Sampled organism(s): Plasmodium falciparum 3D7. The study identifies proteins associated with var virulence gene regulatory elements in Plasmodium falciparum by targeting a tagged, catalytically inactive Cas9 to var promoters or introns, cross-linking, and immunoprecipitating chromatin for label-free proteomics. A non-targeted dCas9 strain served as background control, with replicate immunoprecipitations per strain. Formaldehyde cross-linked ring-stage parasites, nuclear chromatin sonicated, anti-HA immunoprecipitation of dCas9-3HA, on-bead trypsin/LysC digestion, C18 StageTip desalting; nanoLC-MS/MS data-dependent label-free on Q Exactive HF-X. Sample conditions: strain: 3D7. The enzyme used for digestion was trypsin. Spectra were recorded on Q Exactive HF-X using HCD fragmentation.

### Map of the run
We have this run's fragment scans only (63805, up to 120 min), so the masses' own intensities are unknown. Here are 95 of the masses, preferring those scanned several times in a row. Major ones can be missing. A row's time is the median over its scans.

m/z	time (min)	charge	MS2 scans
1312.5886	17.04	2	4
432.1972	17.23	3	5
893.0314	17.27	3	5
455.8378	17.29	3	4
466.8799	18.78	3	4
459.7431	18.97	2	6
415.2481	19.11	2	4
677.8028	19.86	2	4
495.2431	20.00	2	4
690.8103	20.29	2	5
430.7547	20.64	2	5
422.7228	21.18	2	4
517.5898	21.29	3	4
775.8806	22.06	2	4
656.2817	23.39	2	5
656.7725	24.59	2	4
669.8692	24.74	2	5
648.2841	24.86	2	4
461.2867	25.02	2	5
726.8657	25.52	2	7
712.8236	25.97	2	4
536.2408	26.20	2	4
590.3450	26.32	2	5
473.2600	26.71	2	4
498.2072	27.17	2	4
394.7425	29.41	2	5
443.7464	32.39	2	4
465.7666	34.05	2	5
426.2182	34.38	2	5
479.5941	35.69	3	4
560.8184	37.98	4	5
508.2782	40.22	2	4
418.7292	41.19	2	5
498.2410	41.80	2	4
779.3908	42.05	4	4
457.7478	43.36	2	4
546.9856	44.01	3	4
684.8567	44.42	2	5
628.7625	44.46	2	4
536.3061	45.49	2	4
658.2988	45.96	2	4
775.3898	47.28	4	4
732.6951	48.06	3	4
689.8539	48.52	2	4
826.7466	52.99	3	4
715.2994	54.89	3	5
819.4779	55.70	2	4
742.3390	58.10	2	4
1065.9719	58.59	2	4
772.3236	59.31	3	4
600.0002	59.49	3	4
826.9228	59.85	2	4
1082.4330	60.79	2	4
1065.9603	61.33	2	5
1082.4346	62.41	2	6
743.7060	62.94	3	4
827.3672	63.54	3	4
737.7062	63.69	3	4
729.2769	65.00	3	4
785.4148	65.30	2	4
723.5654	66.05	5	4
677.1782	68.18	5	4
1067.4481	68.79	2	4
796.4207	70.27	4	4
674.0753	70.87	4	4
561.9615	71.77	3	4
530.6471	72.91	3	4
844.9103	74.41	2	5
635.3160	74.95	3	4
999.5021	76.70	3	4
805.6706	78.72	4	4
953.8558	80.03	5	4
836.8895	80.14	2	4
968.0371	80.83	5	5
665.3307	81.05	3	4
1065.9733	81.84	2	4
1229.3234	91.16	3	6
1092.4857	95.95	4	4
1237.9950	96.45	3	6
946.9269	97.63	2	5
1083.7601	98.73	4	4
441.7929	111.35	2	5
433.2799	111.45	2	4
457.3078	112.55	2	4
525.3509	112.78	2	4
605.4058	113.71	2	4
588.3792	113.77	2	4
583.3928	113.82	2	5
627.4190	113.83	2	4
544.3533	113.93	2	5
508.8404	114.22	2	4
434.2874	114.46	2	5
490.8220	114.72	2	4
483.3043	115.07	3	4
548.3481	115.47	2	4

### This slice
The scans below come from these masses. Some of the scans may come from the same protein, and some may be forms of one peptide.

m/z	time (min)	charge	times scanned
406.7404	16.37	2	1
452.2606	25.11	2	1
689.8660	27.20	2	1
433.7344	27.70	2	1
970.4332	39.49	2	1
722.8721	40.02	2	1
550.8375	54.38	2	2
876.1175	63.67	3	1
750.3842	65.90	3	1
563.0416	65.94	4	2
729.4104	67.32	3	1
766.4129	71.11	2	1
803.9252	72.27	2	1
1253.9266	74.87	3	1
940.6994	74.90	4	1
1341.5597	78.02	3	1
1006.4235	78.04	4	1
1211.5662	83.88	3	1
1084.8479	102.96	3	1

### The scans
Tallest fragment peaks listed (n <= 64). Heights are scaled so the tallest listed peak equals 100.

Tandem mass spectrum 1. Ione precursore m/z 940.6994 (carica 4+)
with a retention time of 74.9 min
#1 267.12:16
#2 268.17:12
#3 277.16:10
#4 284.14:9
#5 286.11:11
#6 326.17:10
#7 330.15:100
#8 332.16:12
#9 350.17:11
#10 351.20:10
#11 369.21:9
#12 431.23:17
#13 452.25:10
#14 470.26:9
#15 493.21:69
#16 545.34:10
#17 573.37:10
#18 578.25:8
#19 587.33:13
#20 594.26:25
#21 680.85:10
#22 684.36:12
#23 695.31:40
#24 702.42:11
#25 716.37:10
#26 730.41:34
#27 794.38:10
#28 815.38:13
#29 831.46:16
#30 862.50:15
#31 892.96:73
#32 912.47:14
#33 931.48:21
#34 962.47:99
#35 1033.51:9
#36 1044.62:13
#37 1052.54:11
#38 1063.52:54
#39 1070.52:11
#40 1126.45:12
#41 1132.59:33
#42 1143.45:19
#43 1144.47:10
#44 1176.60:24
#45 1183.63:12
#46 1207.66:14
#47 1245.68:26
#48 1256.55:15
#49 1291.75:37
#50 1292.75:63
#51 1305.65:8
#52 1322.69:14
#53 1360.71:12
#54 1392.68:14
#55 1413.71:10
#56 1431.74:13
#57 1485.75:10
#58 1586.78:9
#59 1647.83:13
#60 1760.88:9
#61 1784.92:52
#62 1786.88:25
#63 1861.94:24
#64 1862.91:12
Matched peaks:
573.37	y5
702.42	y6 +E
1044.62	y9 +TQI
1207.66	y10 +Y
1322.69	y11 +D
1485.75	y12 +Y
1586.78	y13 +T
1784.92	y15 +PT
892.96	y15^2
277.16	b2 +YI
1143.45	b10
1256.55	b11 +I
1305.65	y11-17
1126.45	b10-17
First choice: YIDGNTYDSNIYSANNGIPTTYDYTQIEGQLKK [high]

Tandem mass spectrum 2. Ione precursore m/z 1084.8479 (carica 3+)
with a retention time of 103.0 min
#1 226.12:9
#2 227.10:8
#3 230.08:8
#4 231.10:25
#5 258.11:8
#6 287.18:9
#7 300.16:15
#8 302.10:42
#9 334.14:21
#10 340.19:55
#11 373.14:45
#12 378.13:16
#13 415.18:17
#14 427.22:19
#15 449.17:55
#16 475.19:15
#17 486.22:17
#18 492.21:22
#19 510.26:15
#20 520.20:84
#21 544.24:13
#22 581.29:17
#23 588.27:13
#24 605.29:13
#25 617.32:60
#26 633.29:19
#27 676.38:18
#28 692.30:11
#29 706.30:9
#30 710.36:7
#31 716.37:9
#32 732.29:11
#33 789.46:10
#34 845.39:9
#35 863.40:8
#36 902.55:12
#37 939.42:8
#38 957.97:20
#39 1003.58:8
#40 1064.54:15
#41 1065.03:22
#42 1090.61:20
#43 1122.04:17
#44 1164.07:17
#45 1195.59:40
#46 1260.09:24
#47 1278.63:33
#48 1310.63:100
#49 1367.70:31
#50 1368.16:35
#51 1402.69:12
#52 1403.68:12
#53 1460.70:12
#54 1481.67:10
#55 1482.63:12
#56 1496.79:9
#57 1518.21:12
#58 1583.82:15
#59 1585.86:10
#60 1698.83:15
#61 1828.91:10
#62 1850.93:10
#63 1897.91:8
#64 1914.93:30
Matched peaks:
676.38	y5
789.46	y6 +I
902.55	y7 +L
1003.58	y8 +T
1090.61	y9 +S
1496.79	y12 +YKD
1583.82	y13 +S
1914.93	y16 +SED
957.97	y16^2
1064.54	y18^2 +NV
1122.04	y19^2 +D
1195.59	y20^2 +F
1260.09	y21^2 +E
1310.63	y22^2 +T
1402.69	y24^2 +AI
334.14	b3 +AFD
449.17	b4 +D
520.20	b5 +A
633.29	b6 +I
1897.91	y16-17
1278.63	y22-64^2
492.21	a5
605.29	a6
230.08	int(DN)
231.10	int(TE)
300.16	int(DAI)
302.10	int(DDA)
378.13	int(FDD)
415.18	int(DDAI)
First choice: AFDDAITEFDNVSEDSYKDSTLIM(ox)QLLR [very high]

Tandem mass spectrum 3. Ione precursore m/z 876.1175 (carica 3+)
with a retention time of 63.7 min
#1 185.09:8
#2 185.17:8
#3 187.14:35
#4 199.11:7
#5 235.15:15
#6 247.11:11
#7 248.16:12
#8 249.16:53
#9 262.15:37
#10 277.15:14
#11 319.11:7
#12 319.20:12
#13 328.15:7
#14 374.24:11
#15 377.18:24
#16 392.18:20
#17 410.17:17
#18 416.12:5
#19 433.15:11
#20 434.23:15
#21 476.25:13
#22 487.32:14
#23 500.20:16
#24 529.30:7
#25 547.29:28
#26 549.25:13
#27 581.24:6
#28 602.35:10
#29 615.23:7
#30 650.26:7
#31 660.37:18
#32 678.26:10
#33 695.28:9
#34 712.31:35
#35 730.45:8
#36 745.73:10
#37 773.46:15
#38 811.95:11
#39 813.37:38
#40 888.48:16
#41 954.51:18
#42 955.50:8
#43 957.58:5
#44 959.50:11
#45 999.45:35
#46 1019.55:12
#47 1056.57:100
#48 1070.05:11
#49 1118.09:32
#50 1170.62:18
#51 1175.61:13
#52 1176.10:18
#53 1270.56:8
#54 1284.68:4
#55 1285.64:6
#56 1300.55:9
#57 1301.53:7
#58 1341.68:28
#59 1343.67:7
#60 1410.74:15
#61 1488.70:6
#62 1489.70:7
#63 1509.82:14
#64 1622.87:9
Matched peaks:
374.24	y3 +NLK
487.32	y4 +I
602.35	y5 +D
730.45	y6 +K
957.58	y8 +NL
1410.74	y12
1509.82	y13 +V
1622.87	y14 +I
811.95	y14^2
954.51	y17^2 +GDI
1118.09	y20^2 +PTE
745.73	y20^3
1175.61	y21^2 +D
277.15	b2 +LY
392.18	b3 +D
249.16	a2
328.15	int(PTE)
500.20	int(PTEGD)
First choice: LYDPTEGDIIVNDSHNLKDINLK [very high]

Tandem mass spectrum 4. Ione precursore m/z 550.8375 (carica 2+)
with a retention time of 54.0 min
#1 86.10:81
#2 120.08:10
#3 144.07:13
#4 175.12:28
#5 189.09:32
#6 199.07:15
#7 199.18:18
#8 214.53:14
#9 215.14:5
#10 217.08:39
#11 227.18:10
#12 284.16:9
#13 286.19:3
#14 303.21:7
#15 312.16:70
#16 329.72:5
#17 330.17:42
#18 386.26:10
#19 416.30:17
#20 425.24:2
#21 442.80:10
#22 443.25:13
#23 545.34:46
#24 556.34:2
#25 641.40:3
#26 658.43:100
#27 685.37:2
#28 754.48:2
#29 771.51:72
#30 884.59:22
Matched peaks:
175.12	y1 +R
545.34	y4 +KIE
658.43	y5 +L
329.72	y5^2
771.51	y6 +L
386.26	y6^2
884.59	y7 +I
442.80	y7^2
217.08	b2 +(fo)-ST
330.17	b3 +I
443.25	b4 +L
556.34	b5 +L
641.40	y5-17
754.48	y6-17
199.07	b2-18
312.16	b3-18
425.24	b4-18
189.09	a2
199.18	int(IL-28)
215.14	int(TI)
227.18	int(IL)
86.10	imm(L/I)
First choice: (fo)-STILLKIER [low]; (fo)-STILKLIER [very low]
These differ by one swap of neighbours.

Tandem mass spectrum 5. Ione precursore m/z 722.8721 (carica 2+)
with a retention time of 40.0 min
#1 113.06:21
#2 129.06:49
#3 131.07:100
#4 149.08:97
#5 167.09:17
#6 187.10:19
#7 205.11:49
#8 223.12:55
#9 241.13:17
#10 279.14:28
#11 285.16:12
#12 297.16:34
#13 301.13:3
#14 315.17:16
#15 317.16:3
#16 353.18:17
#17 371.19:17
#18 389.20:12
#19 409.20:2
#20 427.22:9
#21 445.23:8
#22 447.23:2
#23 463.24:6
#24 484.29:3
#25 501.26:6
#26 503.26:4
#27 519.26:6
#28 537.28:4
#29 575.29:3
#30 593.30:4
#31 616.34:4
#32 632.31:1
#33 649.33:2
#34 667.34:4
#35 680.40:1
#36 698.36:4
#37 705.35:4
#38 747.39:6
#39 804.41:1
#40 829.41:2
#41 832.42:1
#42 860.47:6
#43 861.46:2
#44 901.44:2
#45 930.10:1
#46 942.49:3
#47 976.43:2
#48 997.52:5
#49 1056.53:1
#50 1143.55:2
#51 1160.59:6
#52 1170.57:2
Matched peaks:
503.26	y4
616.34	y5 +I
747.39	y6 +M
860.47	y7 +L
997.52	y8 +H
1160.59	y9 +Y
285.16	b3 +NGI
698.36	b6 +YHL
829.41	b7 +M
942.49	b8 +I
1056.53	b9 +N
1170.57	b10 +N
1143.55	y9-17
463.24	b8-17^2
First choice: NGIYHLMINNQK [high]

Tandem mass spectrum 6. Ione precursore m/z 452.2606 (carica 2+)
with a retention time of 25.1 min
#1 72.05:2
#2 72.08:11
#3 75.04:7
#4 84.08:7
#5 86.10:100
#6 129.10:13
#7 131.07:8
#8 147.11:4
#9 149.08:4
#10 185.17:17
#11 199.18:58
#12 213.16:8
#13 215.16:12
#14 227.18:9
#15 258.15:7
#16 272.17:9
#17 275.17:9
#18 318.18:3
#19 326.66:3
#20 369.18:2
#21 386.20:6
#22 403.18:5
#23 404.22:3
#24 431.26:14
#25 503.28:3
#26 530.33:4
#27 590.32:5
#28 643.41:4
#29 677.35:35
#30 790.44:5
Matched peaks:
147.11	y1 +K
275.17	y2 +Q
404.22	y3 +E
503.28	y4 +V
590.32	y5 +S
677.35	y6 +S
790.44	y7 +I
227.18	b2 +II
129.10	y1-18
258.15	y2-17
386.20	y3-18
199.18	a2
403.18	int(SSVE)
72.08	imm(V)
84.08	imm(K-17)
86.10	imm(L/I)
First choice: IISSVEQK [very high]

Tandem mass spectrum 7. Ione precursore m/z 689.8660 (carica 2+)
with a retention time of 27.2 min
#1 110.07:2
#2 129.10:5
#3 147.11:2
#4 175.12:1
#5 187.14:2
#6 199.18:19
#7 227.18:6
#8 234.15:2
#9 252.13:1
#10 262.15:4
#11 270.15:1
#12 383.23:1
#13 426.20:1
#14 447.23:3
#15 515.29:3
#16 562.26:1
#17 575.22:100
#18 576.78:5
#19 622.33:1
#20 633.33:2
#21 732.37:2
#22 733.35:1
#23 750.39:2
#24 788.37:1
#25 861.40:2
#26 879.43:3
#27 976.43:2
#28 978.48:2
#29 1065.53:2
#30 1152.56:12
Against scan 6, the neutral mass is about 475.21 Da heavier. Shared peaks include that scan's b2 and y1. Moved by the same mass: scan 6's y2 to 750.39 (y6 here), y3 to 879.43 (y7 here), y5 to 1065.53 (y9 here), y6 to 1152.56 (y10 here).
Matched peaks:
147.11	y1 +K
234.15	y2 +S
622.33	y5 +KEM
750.39	y6 +Q
879.43	y7 +E
1065.53	y9 +SV
1152.56	y10 +S
576.78	y10^2
633.33	y11^2 +I
227.18	b2 +II
129.10	y1-18
732.37	y6-18
733.35	y6-17
383.23	b4-18
199.18	a2
First choice: IISSVEQKEMSK [very high]

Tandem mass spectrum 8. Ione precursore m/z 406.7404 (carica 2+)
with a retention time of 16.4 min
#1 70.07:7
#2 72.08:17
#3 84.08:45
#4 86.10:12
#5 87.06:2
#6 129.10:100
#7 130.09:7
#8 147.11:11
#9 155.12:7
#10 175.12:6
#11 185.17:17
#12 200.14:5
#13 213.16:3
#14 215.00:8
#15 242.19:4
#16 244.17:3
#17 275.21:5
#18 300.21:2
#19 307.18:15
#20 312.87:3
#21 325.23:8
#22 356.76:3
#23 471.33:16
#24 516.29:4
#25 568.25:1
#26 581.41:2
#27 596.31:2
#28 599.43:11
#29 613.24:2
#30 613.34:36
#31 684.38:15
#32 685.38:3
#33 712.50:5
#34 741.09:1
Matched peaks:
175.12	y1 +R
516.29	y4 +NNL
613.34	y5 +P
307.18	y5^2
684.38	y6 +A
200.14	b2 +KA
596.31	y5-17
70.07	imm(P)
84.08	imm(K-17)
86.10	imm(L/I)
87.06	imm(N)
First choice: KAPNNLR [very high]

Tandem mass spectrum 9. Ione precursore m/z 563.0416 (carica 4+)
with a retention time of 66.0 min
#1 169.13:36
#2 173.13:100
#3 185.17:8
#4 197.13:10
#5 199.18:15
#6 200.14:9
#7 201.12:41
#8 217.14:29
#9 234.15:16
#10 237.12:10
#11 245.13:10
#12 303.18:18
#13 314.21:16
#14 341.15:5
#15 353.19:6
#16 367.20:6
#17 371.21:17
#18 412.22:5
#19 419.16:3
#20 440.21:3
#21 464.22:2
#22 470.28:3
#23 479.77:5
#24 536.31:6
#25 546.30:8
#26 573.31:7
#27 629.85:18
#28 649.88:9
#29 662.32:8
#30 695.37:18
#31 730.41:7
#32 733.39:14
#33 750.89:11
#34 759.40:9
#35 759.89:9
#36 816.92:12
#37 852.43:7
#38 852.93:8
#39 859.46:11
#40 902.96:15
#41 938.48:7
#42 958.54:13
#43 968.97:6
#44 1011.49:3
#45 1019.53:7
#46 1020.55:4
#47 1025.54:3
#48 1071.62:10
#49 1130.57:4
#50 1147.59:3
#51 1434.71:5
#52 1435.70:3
Matched peaks:
234.15	y2 +SK
371.21	y3 +H
470.28	y4 +V
573.31	y9^2
629.85	y10^2 +L
695.37	y11^2 +M
759.40	y12^2 +Q
816.92	y13^2 +D
852.43	y14^2 +A
902.96	y15^2 +T
201.12	b2 +TV
314.21	b3 +L
546.30	b5 +MT
353.19	y3-18
750.89	y12-17^2
173.13	a2
217.14	int(LM-28)
245.13	int(LM)
419.16	int(MTAD)
852.93	y14^2 isotope
First choice: TVLMTADQMLNRIEYVHSK [very high]

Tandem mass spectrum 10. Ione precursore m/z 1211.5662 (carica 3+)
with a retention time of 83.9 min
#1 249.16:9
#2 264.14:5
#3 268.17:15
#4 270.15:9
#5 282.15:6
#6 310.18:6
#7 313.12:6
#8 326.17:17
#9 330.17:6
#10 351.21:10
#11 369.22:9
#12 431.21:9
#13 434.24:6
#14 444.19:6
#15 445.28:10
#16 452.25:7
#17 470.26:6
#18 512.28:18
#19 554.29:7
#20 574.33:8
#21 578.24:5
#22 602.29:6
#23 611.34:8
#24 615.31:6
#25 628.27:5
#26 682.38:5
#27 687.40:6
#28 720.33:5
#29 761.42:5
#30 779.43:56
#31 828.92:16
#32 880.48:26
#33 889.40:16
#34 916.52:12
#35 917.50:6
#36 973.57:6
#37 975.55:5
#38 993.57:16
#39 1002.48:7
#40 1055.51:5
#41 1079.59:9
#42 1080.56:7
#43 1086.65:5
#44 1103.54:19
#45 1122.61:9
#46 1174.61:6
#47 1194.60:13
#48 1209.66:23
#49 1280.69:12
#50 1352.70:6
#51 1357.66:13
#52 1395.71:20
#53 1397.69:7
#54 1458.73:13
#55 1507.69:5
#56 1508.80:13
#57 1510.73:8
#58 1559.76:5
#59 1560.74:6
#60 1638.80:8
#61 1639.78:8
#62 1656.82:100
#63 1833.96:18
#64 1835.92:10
Matched peaks:
445.28	y4
574.33	y5 +E
687.40	y6 +I
916.52	y8 +TQ
1079.59	y9 +Y
1194.60	y10 +D
1357.66	y11 +Y
1458.73	y12 +T
1559.76	y13 +T
1656.82	y14 +P
828.92	y14^2
1638.80	y14-18
1639.78	y14-17
249.16	a2
268.17	int(GIP)
369.22	int(GIPT)
First choice: YIDGNTYDSNIYSANNGIPTTYDYTQIEGQLK isolated at M+1 [high]

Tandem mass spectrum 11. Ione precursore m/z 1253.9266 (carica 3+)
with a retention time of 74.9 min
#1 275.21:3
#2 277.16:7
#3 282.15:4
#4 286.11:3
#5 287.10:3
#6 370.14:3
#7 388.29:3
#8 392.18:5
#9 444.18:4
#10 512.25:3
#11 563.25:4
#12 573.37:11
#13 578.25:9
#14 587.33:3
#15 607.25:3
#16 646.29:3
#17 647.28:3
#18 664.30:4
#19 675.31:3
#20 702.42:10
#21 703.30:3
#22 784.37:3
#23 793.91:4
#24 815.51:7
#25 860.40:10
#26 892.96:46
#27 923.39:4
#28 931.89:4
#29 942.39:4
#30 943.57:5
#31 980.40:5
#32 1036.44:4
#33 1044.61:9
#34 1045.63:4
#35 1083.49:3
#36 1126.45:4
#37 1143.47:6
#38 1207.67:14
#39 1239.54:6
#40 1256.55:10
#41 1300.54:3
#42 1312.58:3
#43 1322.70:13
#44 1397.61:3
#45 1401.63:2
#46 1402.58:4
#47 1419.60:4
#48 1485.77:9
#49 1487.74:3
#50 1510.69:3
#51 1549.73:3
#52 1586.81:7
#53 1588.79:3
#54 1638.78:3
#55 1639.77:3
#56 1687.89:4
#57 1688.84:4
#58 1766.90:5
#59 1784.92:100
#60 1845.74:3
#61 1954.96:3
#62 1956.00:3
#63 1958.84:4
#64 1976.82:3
Same neutral mass as scan 1, in a different charge state and at about the same time. Shared peaks include scan 1's y6, y9, y10, y11, y12, y13, y15 and y15^2.
Matched peaks:
275.21	y2 +KK
388.29	y3 +L
573.37	y5 +GQ
702.42	y6 +E
815.51	y7 +I
943.57	y8 +Q
1044.61	y9 +T
1207.67	y10 +Y
1322.70	y11 +D
1485.77	y12 +Y
1586.81	y13 +T
793.91	y13^2
1784.92	y15 +PT
892.96	y15^2
277.16	b2 +YI
392.18	b3 +D
563.25	b5 +GN
664.30	b6 +T
942.39	b8 +YD
1143.47	b10 +SN
1256.55	b11 +I
1419.60	b12 +Y
1766.90	y15-18
646.29	b6-18
647.28	b6-17
1126.45	b10-17
1239.54	b11-17
1402.58	b12-17
1845.74	b17-17
1958.84	b18-17
286.11	int(NNG)
287.10	int(DGN)
578.25	int(PTTYD)
First choice: YIDGNTYDSNIYSANNGIPTTYDYTQIEGQLKK [very high]

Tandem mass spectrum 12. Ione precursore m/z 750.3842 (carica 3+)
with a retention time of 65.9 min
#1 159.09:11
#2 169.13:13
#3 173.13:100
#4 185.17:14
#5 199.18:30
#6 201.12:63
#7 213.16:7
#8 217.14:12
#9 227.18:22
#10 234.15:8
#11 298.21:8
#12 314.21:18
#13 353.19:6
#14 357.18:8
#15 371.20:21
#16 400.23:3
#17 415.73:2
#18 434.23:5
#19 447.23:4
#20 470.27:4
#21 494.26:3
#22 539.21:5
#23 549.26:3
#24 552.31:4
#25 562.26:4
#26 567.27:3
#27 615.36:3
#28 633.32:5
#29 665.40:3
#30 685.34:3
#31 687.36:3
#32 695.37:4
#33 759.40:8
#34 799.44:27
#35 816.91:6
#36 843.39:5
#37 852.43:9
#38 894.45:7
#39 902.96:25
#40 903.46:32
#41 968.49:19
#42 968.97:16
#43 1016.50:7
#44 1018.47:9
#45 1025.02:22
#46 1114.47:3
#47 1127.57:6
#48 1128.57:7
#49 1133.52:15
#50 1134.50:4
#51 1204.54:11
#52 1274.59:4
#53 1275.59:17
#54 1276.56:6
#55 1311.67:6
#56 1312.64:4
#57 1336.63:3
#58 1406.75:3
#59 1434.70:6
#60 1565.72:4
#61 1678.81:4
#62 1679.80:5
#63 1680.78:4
Same neutral mass as scan 9, at another charge and at about the same time. The peaks in common include that scan's y2, y3, y4, y11^2, y12^2, y13^2, y14^2 and y15^2.
Matched peaks:
234.15	y2 +SK
371.20	y3 +H
470.27	y4 +V
633.32	y5 +Y
695.37	y11^2
759.40	y12^2 +Q
816.91	y13^2 +D
852.43	y14^2 +A
902.96	y15^2 +T
968.49	y16^2 +M
1025.02	y17^2 +L
201.12	b2 +TV
314.21	b3 +L
353.19	y3-18
1128.57	y9-17
894.45	y15-17^2
1016.50	y17-17^2
843.39	b8-17
173.13	a2
185.17	int(VL-28)
213.16	int(VL)
903.46	y15^2 isotope
First choice: TVLMTADQMLNRIEYVHSK [very high]

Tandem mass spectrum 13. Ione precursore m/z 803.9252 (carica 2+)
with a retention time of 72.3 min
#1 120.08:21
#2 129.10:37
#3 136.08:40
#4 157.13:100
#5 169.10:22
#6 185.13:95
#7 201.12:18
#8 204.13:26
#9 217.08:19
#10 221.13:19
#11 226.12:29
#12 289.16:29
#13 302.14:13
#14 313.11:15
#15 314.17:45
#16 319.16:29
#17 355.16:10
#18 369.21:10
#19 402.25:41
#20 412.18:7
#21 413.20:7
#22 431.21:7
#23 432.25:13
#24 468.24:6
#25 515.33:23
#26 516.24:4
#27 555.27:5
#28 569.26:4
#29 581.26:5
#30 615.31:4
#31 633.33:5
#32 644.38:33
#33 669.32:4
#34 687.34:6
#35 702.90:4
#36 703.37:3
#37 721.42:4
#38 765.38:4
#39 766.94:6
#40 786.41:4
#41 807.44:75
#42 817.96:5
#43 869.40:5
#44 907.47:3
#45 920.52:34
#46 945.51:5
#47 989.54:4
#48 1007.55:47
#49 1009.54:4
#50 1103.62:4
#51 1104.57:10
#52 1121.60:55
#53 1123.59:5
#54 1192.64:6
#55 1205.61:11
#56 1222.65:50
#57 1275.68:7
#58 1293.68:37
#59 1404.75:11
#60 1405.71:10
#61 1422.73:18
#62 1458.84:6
Matched peaks:
289.16	y2 +NR
402.25	y3 +I
515.33	y4 +I
644.38	y5 +E
807.44	y6 +Y
920.52	y7 +L
1007.55	y8 +S
1121.60	y9 +N
1222.65	y10 +T
1293.68	y11 +A
1422.73	y12 +E
185.13	b2 +AL
314.17	b3 +E
687.34	b7
1205.61	b11
989.54	y8-18
1104.57	y9-17
1275.68	y11-18
468.24	b5-18
669.32	b7-18
157.13	a2
201.12	int(SL)
302.14	int(EAT)
136.08	imm(Y)
First choice: ALEATNSLYEIINR [very high]

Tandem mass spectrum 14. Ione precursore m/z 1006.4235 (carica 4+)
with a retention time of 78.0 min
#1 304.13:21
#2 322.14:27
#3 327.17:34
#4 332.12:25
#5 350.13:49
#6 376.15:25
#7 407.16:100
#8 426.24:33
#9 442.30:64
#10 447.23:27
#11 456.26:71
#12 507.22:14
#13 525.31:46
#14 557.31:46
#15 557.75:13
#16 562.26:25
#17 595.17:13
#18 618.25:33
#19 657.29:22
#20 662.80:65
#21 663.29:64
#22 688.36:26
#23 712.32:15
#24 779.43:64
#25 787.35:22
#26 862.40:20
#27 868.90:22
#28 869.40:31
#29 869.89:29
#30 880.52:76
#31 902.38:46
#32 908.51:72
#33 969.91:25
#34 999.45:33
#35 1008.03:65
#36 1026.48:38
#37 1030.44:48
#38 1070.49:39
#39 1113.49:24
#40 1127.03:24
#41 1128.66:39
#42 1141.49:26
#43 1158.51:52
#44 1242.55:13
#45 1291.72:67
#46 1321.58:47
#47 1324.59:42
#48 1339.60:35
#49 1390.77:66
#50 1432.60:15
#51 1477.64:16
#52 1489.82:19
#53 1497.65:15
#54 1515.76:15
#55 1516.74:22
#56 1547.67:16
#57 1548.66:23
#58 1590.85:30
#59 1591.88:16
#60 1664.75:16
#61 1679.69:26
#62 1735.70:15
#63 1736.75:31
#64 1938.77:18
Matched peaks:
456.26	y4
557.31	y5 +T
787.35	y7 +DD
902.38	y8 +D
1030.44	y9 +Q
1158.51	y10 +Q
1321.58	y11 +Y
969.91	y16^2
350.13	b3 +(ac)-GSY
407.16	b4 +G
507.22	y9-17^2
1141.49	y10-17
1432.60	y12-17
332.12	b3-18
322.14	a3
376.15	int(PYD)
618.25	int(PYDNQ)
First choice: (ac)-GSYGMDVDDAYLHQGQYAAPYDNQYQQDDDTPSPR [high]

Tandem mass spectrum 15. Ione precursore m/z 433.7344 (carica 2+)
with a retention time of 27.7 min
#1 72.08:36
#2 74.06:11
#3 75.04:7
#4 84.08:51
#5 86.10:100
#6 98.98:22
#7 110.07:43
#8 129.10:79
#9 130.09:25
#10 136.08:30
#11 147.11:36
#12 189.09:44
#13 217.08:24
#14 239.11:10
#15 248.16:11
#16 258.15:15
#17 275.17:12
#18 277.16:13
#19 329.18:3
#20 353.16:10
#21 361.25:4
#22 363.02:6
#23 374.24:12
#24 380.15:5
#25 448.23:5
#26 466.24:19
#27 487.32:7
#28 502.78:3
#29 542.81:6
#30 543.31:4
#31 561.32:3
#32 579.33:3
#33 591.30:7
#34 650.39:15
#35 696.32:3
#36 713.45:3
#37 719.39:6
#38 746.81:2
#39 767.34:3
Matched peaks:
147.11	y1 +K
275.17	y2 +Q
374.24	y3 +V
487.32	y4 +L
650.39	y5 +Y
217.08	b2 +SE
380.15	b3 +Y
129.10	y1-18
130.09	y1-17
258.15	y2-17
189.09	a2
277.16	int(YL)
72.08	imm(V)
84.08	imm(K-17)
86.10	imm(L/I)
136.08	imm(Y)
First choice: SEYLVQK [very high]
Probable second peptide in the scan: HTNILKDDITK, 3+, precursor 433.24. Ions: b2 239.11, y2 248.16, b3 353.16, y3 361.25, b4 466.24, y5 591.30, y6 719.39

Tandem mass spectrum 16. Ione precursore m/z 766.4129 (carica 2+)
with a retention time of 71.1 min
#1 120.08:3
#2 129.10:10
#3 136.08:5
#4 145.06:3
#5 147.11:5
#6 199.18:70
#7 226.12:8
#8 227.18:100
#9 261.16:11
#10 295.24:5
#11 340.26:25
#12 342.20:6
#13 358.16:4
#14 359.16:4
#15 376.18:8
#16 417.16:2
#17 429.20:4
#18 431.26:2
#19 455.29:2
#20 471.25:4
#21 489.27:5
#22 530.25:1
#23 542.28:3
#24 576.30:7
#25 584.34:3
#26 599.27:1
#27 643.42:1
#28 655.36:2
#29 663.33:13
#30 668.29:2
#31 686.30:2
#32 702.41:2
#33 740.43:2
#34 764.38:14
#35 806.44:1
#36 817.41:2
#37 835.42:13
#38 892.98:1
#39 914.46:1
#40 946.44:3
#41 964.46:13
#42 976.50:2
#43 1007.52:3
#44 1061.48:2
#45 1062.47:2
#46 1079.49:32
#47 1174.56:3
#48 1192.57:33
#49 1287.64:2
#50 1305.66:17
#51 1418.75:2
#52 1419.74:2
Matched peaks:
147.11	y1 +K
261.16	y2 +N
376.18	y3 +D
489.27	y4 +L
576.30	y5 +S
663.33	y6 +S
764.38	y7 +T
835.42	y8 +A
964.46	y9 +E
1079.49	y10 +D
1192.57	y11 +L
1305.66	y12 +I
1418.75	y13 +L
227.18	b2 +IL
340.26	b3 +I
129.10	y1-18
359.16	y3-17
817.41	y8-18
946.44	y9-18
1061.48	y10-18
1062.47	y10-17
1174.56	y11-18
1287.64	y12-18
199.18	a2
342.20	int(ILD)
358.16	int(LDE)
417.16	int(DEAT)
429.20	int(LDEA)
455.29	int(LILD)
471.25	int(ILDE)
First choice: ILILDEATSSLDNK [very high]

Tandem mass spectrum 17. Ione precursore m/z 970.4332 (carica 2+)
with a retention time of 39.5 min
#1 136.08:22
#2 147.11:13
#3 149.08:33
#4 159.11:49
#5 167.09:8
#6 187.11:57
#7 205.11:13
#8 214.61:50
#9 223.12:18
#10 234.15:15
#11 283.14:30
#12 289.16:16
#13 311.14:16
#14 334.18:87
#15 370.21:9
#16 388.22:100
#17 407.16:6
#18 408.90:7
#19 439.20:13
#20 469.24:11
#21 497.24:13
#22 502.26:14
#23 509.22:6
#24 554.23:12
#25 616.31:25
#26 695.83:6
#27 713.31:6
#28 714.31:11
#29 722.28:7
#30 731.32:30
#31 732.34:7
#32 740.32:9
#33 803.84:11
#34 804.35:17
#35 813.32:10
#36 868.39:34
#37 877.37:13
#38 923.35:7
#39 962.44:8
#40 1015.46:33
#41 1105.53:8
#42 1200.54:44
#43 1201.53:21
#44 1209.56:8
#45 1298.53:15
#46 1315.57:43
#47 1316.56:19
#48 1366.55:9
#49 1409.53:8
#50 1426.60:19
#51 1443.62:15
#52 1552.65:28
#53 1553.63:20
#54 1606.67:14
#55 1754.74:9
Matched peaks:
147.11	y1 +K
234.15	y2 +S
388.22	y4 +PG
502.26	y5 +N
616.31	y6 +N
731.32	y7 +D
868.39	y8 +H
1015.46	y9 +F
1200.54	y11 +GQ
1315.57	y12 +D
1443.62	y13 +Q
1606.67	y14 +Y
803.84	y14^2
877.37	y15^2 +F
187.11	b2 +SV
334.18	b3 +F
497.24	b4 +Y
740.32	b6 +QD
1552.65	b13
370.21	y4-18
713.31	y7-18
714.31	y7-17
1298.53	y12-17
1426.60	y13-17
159.11	a2
469.24	a4
283.14	int(FY-28)
311.14	int(FY)
407.16	int(YQD)
439.20	int(FYQ)
554.23	int(FYQD)
136.08	imm(Y)
804.35	y14^2 isotope
First choice: SVFYQDGQFHDNNPGSK [very high]

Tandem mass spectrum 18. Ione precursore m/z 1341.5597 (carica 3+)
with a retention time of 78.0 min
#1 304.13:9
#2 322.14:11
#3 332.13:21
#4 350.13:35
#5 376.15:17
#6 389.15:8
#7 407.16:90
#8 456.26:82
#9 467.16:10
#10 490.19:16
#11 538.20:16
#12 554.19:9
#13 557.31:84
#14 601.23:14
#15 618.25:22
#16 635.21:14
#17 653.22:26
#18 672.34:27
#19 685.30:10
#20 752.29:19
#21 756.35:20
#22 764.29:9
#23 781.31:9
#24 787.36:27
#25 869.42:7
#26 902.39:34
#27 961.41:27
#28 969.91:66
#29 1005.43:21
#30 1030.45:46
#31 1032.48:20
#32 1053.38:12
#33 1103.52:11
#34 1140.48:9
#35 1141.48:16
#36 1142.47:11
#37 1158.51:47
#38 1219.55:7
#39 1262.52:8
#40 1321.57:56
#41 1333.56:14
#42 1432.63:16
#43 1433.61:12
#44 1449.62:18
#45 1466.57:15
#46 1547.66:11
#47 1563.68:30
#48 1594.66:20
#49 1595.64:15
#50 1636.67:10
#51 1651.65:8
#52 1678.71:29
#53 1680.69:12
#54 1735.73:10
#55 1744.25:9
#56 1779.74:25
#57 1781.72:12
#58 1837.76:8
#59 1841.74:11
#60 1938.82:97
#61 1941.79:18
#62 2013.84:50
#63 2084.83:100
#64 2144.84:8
Same neutral mass as scan 14, at another charge and at about the same time. Shared peaks include scan 14's y4, y5, y7, y8, y9, y10, y11 and y16^2.
Matched peaks:
456.26	y4
557.31	y5 +T
672.34	y6 +D
787.36	y7 +D
902.39	y8 +D
1030.45	y9 +Q
1158.51	y10 +Q
1321.57	y11 +Y
1449.62	y12 +Q
1563.68	y13 +N
1678.71	y14 +D
1841.74	y15 +Y
1938.82	y16 +P
969.91	y16^2
1005.43	y17^2 +A
350.13	b3 +(ac)-GSY
407.16	b4 +G
538.20	b5 +M
653.22	b6 +D
752.29	b7 +V
1053.38	b10 +DDA
1466.57	b13 +YLH
1594.66	b14 +Q
1651.65	b15 +G
1779.74	b16 +Q
2013.84	b18 +YA
2084.83	b19 +A
1140.48	y10-18
1141.48	y10-17
961.41	y16-17^2
332.13	b3-18
389.15	b4-18
635.21	b6-18
322.14	a3
376.15	int(PYD)
467.16	int(YGMD)
490.19	int(PYDN)
618.25	int(PYDNQ)
781.31	int(PYDNQY)
First choice: (ac)-GSYGMDVDDAYLHQGQYAAPYDNQYQQDDDTPSPR [very high]

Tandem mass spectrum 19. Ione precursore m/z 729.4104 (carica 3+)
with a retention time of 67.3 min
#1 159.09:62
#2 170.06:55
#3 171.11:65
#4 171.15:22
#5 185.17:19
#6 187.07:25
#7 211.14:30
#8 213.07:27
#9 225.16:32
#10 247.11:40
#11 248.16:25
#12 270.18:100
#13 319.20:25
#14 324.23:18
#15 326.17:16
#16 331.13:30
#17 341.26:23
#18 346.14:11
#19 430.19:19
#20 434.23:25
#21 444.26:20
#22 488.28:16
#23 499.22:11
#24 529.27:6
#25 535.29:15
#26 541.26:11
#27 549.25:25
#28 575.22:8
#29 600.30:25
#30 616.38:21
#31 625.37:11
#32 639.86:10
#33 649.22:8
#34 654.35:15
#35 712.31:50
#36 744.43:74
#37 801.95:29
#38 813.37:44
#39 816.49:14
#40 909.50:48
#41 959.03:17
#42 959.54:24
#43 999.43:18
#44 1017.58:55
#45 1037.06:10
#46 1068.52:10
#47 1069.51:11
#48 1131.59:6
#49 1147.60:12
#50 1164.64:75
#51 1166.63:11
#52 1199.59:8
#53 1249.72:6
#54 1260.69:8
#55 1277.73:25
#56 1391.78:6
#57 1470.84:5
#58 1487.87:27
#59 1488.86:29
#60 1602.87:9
Matched peaks:
488.28	y4
616.38	y5 +K
816.49	y7 +SI
1017.58	y9 +SN
1164.64	y10 +F
1277.73	y11 +L
1487.87	y13 +PL
744.43	y13^2
1602.87	y14 +D
801.95	y14^2
959.03	y17^2 +VSQ
1037.06	y19^2 +GV
171.11	b2 +IG
270.18	b3 +V
909.50	b9
1147.60	y10-17
1260.69	y11-17
1470.84	y13-17
211.14	int(PL)
324.23	int(PLL)
326.17	int(DPL)
331.13	int(SQD)
430.19	int(VSQD)
959.54	y17^2 isotope
First choice: IGVVSQDPLLFSNSIKNNIK [very high]

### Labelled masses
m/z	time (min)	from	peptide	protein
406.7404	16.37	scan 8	KAPNNLR	PF3D7_0523000
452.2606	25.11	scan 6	IISSVEQK	14-3-3I
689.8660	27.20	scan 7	IISSVEQKEMSK	14-3-3I
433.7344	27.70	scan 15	SEYLVQK	PF3D7_0523000
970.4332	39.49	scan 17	SVFYQDGQFHDNNPGSK	PF3D7_0523000
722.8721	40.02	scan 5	NGIYHLMINNQK	PF3D7_0523000
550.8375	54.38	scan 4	(fo)-STILLKIER (uncertain)	-
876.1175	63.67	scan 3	LYDPTEGDIIVNDSHNLKDINLK	PF3D7_0523000
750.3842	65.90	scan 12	TVLMTADQMLNRIEYVHSK	CK1
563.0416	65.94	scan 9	TVLMTADQMLNRIEYVHSK	CK1
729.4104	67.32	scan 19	IGVVSQDPLLFSNSIKNNIK	PF3D7_0523000
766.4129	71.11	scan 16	ILILDEATSSLDNK	PF3D7_0523000
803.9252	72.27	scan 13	ALEATNSLYEIINR	PF3D7_0523000
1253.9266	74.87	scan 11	YIDGNTYDSNIYSANNGIPTTYDYTQIEGQLKK	Glideosome associated protein with multiple membrane spans 2 (Q8IFN1)
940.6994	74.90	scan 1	YIDGNTYDSNIYSANNGIPTTYDYTQIEGQLKK	Glideosome associated protein with multiple membrane spans 2 (Q8IFN1)
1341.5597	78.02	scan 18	(ac)-GSYGMDVDDAYLHQGQYAAPYDNQYQQDDDTPSPR	Glideosome associated protein with multiple membrane spans 2 (Q8IFN1)
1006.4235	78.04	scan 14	(ac)-GSYGMDVDDAYLHQGQYAAPYDNQYQQDDDTPSPR	Glideosome associated protein with multiple membrane spans 2 (Q8IFN1)
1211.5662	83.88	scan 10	YIDGNTYDSNIYSANNGIPTTYDYTQIEGQLK isolated at M+1	Glideosome associated protein with multiple membrane spans 2 (Q8IFN1)
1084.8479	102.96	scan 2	AFDDAITEFDNVSEDSYKDSTLIM(ox)QLLR	14-3-3I

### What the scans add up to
- Scans 1, 10, 11, 14 and 18: 3 peptides of Glideosome associated protein with multiple membrane spans 2 (PF3D7_0423500, Q8IFN1). These scans cover residues 2-36 and 323-355 of its 372 residues.
- Scans 2, 6 and 7: 3 peptides of 14-3-3 protein I (14-3-3I, C0H4V6). These scans cover residues 74-85 and 210-237 of its 262 residues.
- Scans 3, 5, 8, 13, 15, 16, 17 and 19: 8 peptides of Multidrug resistance protein 1 (PF3D7_0523000, Q7K6A5). These scans cover residues 134-150, 346-359, 429-451, 457-476, 583-603, 684-695 and 770-776 of its 1419 residues.